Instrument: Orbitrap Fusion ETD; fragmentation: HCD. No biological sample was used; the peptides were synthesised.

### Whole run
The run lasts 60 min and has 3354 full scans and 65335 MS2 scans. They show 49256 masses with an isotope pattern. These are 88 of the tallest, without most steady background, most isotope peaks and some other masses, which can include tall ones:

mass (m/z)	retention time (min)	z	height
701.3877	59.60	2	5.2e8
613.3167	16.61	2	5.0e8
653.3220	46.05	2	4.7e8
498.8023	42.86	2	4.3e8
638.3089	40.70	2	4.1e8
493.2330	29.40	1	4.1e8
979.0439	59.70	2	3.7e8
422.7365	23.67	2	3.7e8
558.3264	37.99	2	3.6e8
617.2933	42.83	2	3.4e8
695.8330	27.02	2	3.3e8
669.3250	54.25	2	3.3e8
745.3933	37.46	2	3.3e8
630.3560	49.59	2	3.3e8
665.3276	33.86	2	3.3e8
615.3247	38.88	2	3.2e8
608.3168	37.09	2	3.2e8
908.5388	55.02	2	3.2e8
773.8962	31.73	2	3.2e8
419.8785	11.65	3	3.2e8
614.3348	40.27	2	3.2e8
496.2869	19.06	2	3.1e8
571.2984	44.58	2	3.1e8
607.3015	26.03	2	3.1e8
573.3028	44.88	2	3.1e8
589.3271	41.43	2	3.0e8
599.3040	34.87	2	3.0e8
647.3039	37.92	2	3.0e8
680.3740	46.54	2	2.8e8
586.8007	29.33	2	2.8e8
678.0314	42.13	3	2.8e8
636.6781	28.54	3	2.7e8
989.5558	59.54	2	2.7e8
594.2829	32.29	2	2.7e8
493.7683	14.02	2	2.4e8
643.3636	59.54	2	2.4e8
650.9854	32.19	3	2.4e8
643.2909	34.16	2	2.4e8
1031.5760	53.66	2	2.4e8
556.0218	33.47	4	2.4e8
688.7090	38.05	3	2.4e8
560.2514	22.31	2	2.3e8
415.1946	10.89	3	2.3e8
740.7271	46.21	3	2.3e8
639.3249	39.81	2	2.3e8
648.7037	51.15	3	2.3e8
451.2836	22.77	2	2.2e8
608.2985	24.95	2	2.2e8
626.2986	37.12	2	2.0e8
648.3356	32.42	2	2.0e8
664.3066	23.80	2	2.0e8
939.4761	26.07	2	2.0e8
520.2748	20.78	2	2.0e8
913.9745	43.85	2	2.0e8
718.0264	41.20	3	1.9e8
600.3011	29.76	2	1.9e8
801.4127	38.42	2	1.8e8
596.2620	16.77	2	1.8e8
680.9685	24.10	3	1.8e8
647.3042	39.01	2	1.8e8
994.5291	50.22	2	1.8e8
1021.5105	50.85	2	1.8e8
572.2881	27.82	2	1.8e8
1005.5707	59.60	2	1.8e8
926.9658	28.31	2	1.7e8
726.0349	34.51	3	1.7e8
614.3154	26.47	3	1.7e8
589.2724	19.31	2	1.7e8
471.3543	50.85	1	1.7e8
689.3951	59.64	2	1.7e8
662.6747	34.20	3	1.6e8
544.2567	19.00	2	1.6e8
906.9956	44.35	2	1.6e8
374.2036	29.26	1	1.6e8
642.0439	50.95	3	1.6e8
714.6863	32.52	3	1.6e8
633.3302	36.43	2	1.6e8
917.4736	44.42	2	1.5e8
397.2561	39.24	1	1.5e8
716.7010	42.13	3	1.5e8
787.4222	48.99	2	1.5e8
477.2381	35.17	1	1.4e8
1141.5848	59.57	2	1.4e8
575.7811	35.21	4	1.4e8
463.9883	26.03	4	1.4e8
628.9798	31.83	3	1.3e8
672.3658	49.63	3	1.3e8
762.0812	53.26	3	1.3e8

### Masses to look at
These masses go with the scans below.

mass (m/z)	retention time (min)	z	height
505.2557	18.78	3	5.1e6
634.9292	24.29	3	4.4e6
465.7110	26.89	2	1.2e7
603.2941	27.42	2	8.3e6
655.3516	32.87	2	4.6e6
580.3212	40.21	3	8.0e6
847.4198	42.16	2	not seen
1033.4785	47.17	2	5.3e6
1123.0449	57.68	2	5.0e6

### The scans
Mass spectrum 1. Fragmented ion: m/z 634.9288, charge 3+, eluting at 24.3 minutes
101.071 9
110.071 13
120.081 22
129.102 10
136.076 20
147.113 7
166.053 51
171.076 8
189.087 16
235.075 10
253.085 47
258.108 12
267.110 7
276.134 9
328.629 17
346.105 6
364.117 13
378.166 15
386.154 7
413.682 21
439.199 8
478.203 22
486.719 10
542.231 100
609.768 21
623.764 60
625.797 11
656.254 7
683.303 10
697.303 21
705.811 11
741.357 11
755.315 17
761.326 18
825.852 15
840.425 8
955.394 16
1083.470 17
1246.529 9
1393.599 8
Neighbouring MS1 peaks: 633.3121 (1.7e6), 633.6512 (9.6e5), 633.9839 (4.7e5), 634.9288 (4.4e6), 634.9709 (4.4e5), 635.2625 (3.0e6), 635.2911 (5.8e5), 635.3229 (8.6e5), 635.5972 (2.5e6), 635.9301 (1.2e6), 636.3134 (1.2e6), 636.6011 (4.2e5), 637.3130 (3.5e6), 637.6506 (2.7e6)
What each peak is:
ion	m/z
y1+ +M(+15.99)	166.053
y2+ +S	253.085
b2+ +HE	267.110
b5+ +HHD	656.254
b5++	328.629
b6+ +V	755.315
b6++	378.166
b7++ +A	413.682
b8+ +E	955.394
b8++	478.203
b9+ +Q	1083.470
b9++	542.231
b10+ +Y	1246.529
b10++	623.764
b11+ +F	1393.599
b11++	697.303
b12++ +Q	761.326
b13++ +E	825.852
y2-CH4SO+	189.087
y2-H2O+	235.075
y3-H2O+	364.117
b3-H2O+	386.154
internal EQ	258.108
internal FQ	276.134
internal QYF	439.199
Imm-Q	101.071
Imm-H	110.071
Imm-F	120.081
Imm-Y	136.076
First choice: HEHHDVAEQYFQESM(+15.99)
Probability: 99%

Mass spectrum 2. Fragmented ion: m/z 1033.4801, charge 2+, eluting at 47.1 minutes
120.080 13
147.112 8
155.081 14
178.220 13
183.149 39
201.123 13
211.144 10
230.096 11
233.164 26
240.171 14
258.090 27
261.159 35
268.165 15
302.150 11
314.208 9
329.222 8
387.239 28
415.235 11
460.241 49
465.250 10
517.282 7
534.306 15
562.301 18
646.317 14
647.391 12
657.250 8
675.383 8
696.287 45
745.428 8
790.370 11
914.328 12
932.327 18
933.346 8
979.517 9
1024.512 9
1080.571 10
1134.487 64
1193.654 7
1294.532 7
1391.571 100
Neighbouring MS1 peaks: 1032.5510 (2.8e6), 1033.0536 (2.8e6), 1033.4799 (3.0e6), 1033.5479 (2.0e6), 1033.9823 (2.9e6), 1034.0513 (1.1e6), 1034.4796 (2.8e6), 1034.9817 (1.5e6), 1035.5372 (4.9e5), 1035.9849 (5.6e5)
What each peak is:
ion	m/z
y1+ +K	147.112
y4+ +PSE	460.241
y5+ +W	646.317
y7+ +GS	790.370
y10+ +PSC(+57.02)	1134.487
y12+ +PC(+57.02)	1391.571
y12++	696.287
b2+ +IF	261.159
b4+ +FG	465.250
b5+ +P	562.301
b6+ +I	675.383
a2+	233.164
a5+	534.306
a6+	647.391
internal GP	155.081
internal PI-CO	183.149
internal PI	211.144
internal PC(+57.02)-CO	230.096
internal PC(+57.02)	258.090
internal GPI	268.165
internal FGP	302.150
internal FGPI	415.235
Imm-F	120.080
First choice: IFFGPIPC(+57.02)PSC(+57.02)GSWPSEK
Probability: 99%

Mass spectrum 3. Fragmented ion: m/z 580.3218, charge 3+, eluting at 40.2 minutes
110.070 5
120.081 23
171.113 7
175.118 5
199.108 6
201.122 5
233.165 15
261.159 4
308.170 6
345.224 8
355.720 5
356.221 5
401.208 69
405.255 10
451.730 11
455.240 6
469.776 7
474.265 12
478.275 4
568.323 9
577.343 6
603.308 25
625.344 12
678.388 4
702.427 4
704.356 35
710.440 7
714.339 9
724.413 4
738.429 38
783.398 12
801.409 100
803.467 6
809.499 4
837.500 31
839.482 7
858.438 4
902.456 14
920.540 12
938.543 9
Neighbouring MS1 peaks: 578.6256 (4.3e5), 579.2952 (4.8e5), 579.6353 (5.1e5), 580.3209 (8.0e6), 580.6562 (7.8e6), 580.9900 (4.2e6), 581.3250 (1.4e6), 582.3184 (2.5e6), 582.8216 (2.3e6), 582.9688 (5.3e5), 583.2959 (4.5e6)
What each peak is:
ion	m/z
y1+ +R	175.118
y3+ +GL	345.224
y4+ +E	474.265
y5+ +E	603.308
y6+ +T	704.356
y7+ +P	801.409
y7++	401.208
y8+ +T	902.456
y8++	451.730
b2+ +FL	261.159
b4+ +GH	455.240
b5+ +L	568.323
b6+ +G	625.344
b7+ +L	738.429
b8+ +V	837.500
b9+ +T	938.543
b9++	469.776
y7-H2O+	783.398
b9-H2O+	920.540
a2+	233.165
a7+	710.440
a8+	809.499
internal LG	171.113
internal TP	199.108
internal VT	201.122
internal LGH	308.170
Imm-H	110.070
Imm-F	120.081
First choice: FLGHLGLVTPTEEGLR
Probability: 99%

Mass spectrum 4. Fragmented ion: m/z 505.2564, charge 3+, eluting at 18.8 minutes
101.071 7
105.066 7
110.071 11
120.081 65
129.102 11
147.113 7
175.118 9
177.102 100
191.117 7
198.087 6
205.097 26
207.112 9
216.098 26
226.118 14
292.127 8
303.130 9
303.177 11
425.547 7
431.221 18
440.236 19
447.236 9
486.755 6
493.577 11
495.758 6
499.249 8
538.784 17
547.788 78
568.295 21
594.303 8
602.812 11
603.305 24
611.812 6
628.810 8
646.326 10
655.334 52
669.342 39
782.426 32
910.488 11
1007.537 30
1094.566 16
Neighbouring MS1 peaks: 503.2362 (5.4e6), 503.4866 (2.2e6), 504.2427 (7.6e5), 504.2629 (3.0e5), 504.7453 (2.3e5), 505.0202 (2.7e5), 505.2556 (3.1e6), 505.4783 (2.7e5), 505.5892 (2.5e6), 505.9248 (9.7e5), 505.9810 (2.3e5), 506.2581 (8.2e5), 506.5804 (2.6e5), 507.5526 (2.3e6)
What each peak is:
ion	m/z
y1+ +R	175.118
y2+ +Q	303.177
y3+ +H	440.236
y4+ +Q	568.295
y5+ +T	669.342
y6+ +L	782.426
y7+ +Q	910.488
y8+ +P	1007.537
y9+ +S	1094.566
y9++	547.788
y10++ +Q	611.812
y11++ +S	655.334
b2+ +GF	205.097
b3+ +S	292.127
y7-NH3++	447.236
y8-NH3++	495.758
y9-H2O++	538.784
y10-H2O++	602.812
y10-NH3++	603.305
y11-H2O++	646.326
a2+	177.102
precursor-H2O+++	499.249
internal SQ-H2O	198.087
internal SQ	216.098
internal PQ	226.118
internal SQS	303.130
Imm-Q	101.071
Imm-H	110.071
Imm-F	120.081
First choice: GFSQSPQLTQHQR
Probability: 99%

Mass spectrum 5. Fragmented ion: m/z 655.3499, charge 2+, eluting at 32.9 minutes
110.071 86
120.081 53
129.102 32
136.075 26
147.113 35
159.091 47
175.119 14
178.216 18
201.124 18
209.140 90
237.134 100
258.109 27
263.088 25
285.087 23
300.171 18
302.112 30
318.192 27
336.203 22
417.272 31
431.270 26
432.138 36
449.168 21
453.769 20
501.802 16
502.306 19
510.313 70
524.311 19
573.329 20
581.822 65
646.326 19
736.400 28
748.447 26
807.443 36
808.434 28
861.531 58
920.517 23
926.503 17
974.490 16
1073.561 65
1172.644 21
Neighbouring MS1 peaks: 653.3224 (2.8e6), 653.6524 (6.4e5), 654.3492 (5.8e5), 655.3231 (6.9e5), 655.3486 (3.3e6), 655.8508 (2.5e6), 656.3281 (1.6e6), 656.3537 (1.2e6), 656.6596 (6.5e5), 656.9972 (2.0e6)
What each peak is:
ion	m/z
y2+ +DE	263.088
y3+ +W	449.168
y8+	974.490
y9+ +V	1073.561
y10+ +V	1172.644
b2+ +HV	237.134
b3+ +V	336.203
b7+	748.447
b8+ +L	861.531
b8++	431.270
b9++ +W	524.311
b10++ +D	581.822
a2+	209.140
internal LW	300.171
internal WD	302.112
Imm-H	110.071
Imm-W	159.091
First choice: HVVKNGLLWDE
Probability: 99%

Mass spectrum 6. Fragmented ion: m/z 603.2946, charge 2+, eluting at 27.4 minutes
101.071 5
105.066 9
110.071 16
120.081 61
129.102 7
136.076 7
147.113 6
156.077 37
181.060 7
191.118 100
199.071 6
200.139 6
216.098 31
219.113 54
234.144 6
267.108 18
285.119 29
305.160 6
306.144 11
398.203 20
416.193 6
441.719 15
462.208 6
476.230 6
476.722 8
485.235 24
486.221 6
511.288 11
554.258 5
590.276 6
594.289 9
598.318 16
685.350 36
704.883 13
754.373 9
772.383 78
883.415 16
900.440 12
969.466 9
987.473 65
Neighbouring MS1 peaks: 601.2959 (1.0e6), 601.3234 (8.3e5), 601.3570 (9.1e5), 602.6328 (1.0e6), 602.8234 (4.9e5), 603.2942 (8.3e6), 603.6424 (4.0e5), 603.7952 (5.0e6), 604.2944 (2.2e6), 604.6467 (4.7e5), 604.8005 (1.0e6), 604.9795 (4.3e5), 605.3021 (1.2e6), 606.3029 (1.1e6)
What each peak is:
ion	m/z
y1+ +H	156.077
y2+ +E	285.119
y3+ +I	398.203
y4+ +L	511.288
y5+ +S	598.318
y6+ +S	685.350
y7+ +S	772.383
y8+ +Q	900.440
y9+ +S	987.473
b2+ +AF	219.113
b3+ +S	306.144
y2-H2O+	267.108
y7-H2O+	754.373
y8-NH3+	883.415
y8-H2O++	441.719
y9-H2O+	969.466
y9-H2O++	485.235
b4-H2O+	416.193
a2+	191.118
precursor-H2O++	594.289
internal SQ	216.098
Imm-Q	101.071
Imm-H	110.071
Imm-F	120.081
First choice: AFSQSSSLIEH
Probability: 99%

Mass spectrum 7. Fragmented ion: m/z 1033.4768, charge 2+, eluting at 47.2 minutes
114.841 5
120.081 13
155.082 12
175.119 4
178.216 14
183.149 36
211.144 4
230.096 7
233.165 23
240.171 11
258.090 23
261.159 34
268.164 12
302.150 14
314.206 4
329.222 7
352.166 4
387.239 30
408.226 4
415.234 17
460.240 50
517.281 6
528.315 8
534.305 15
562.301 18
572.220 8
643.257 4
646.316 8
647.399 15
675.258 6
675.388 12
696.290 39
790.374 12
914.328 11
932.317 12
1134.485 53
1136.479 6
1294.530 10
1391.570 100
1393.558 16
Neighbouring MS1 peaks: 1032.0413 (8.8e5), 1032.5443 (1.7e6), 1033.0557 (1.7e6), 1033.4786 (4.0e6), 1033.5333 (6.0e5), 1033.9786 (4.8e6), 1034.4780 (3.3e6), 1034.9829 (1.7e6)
Same precursor as scan 2 and at about the same time. Shared peaks include that scan's b5+, b6+, y4+, y5+, y7+, y10+, y12+ and y12++.
What each peak is:
ion	m/z
y4+	460.240
y5+ +W	646.316
y7+ +GS	790.374
y10+ +PSC(+57.02)	1134.485
y11+ +C(+57.02)	1294.530
y12+ +P	1391.570
y12++	696.290
b2+ +IF	261.159
b3+ +F	408.226
b5+ +GP	562.301
b6+ +I	675.388
a2+	233.165
a5+	534.305
a6+	647.399
internal GP	155.082
internal PI-CO	183.149
internal PI	211.144
internal PC(+57.02)-CO	230.096
internal PC(+57.02)	258.090
internal GPI	268.164
internal FGP	302.150
internal FFG	352.166
internal FGPI	415.234
internal PSC(+57.02)GSW	675.258
Imm-F	120.081
First choice: IFFGPIPC(+57.02)PSC(+57.02)GSWPSEK
Probability: 99%

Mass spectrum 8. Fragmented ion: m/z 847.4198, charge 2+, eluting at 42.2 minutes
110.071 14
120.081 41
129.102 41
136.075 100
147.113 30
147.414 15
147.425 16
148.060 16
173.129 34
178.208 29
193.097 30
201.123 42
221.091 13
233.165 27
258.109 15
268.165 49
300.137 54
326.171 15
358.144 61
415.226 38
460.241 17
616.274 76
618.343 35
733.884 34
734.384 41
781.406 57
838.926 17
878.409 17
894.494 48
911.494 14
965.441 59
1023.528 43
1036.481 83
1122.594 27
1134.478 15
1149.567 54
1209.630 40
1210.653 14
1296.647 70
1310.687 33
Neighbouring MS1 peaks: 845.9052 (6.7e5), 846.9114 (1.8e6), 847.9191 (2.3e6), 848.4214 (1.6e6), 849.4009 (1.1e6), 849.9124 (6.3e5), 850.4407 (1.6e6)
What each peak is:
ion	m/z
y1+ +K	147.113
y6+	618.343
y7+ +Y	781.406
y8+ +I	894.494
y9+ +E	1023.528
y10+ +V	1122.594
y11+ +S	1209.630
y12+ +T	1310.687
b2+ +GY	221.091
y1-H2O+	129.102
a2+	193.097
Imm-Y	136.075
y11+ isotope	1210.653
First choice: GYYTSVEIYGLDSVK
Probability: 99%

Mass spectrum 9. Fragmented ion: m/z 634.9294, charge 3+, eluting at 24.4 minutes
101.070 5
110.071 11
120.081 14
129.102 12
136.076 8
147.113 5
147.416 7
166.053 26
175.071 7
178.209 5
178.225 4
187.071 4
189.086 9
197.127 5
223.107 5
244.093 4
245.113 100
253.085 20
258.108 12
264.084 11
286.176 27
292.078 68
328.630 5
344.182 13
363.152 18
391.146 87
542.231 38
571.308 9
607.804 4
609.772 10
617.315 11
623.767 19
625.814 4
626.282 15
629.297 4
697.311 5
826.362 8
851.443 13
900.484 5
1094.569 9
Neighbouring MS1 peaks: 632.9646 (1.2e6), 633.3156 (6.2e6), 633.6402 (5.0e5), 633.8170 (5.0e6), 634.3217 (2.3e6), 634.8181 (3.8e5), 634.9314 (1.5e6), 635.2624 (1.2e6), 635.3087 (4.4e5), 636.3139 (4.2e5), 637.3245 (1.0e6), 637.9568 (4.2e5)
Same precursor as scan 1 and at about the same time. The peaks in common include scan 1's b5++, b9++, b10++, b11++, y1+ and y2+.
What each peak is:
ion	m/z
y1+ +M(+15.99)	166.053
y2+ +S	253.085
b5++	328.630
b7+ +VA	826.362
b9++ +EQ	542.231
b10++ +Y	623.767
b11++ +F	697.311
y2-CH4SO+	189.086
Imm-Q	101.070
Imm-H	110.071
Imm-F	120.081
Imm-Y	136.076
First choice: HEHHDVAEQYFQESM(+15.99)
Probability: 99%

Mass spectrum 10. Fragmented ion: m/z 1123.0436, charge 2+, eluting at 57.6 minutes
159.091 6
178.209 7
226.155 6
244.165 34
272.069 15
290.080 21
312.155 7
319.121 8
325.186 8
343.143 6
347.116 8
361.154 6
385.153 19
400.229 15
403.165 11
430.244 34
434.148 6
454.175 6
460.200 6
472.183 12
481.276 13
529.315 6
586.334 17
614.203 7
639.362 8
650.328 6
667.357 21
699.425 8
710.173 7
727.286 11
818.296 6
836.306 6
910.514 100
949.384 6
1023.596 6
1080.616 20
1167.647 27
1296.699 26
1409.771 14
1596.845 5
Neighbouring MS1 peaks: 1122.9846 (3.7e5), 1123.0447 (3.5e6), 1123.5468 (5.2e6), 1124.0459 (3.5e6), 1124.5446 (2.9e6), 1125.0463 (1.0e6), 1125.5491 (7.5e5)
What each peak is:
ion	m/z
y2+ +PK	244.165
y3+ +W	430.244
y4+ +V	529.315
y5+ +G	586.334
y6+ +L	699.425
y8+ +PN	910.514
y9+ +I	1023.596
y10+ +G	1080.616
y11+ +S	1167.647
y12+ +E	1296.699
y13+ +L	1409.771
b2+ +EC(+57.02)	290.080
b3+ +L	403.165
b6+ +SC(+57.02)W	836.306
b7+ +L	949.384
y2-H2O+	226.155
b2-H2O+	272.069
b3-H2O+	385.153
b4-H2O+	472.183
b6-H2O+	818.296
internal C(+57.02)W-CO	319.121
internal IPN	325.186
internal C(+57.02)LS-H2O	343.143
internal C(+57.02)W	347.116
internal C(+57.02)LS	361.154
internal SC(+57.02)W	434.148
internal C(+57.02)WL	460.200
internal PNLGV	481.276
internal PNLGVW	667.357
Imm-W	159.091
First choice: EC(+57.02)LSC(+57.02)WLESGIPNLGVWPK
Probability: 99%

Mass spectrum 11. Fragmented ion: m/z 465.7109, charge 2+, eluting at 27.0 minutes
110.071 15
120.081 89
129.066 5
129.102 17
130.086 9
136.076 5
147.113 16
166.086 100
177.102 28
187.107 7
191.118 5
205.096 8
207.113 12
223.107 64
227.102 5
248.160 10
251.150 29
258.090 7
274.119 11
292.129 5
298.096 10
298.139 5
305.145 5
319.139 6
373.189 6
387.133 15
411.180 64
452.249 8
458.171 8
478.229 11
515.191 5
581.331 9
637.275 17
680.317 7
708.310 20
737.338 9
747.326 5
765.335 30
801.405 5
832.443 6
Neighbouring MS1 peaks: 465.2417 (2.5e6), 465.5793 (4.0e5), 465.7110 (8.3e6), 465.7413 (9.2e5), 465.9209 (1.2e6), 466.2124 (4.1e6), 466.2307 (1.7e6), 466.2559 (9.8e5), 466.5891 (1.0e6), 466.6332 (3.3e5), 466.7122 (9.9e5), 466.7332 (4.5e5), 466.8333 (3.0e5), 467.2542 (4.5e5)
What each peak is:
ion	m/z
y1+ +F	166.086
y2+ +G	223.107
b2+ +LH	251.150
b3+ +C(+57.02)	411.180
b5+ +PE	637.275
b5++	319.139
b6+ +A	708.310
b7+ +G	765.335
y2-H2O+	205.096
b7-H2O+	747.326
a6+	680.317
a7+	737.338
internal AG	129.066
internal PE	227.102
internal C(+57.02)P	258.090
internal HC(+57.02)	298.096
internal PEA	298.139
internal C(+57.02)PE	387.133
internal C(+57.02)PEA	458.171
Imm-H	110.071
Imm-F	120.081
First choice: LHC(+57.02)PEAGF
Probability: 99%

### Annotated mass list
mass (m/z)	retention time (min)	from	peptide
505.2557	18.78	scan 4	GFSQSPQLTQHQR
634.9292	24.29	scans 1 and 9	HEHHDVAEQYFQESM(+15.99)
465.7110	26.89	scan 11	LHC(+57.02)PEAGF
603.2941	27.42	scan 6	AFSQSSSLIEH
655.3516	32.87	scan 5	HVVKNGLLWDE
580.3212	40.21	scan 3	FLGHLGLVTPTEEGLR
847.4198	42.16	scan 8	GYYTSVEIYGLDSVK
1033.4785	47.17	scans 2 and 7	IFFGPIPC(+57.02)PSC(+57.02)GSWPSEK
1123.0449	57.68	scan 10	EC(+57.02)LSC(+57.02)WLESGIPNLGVWPK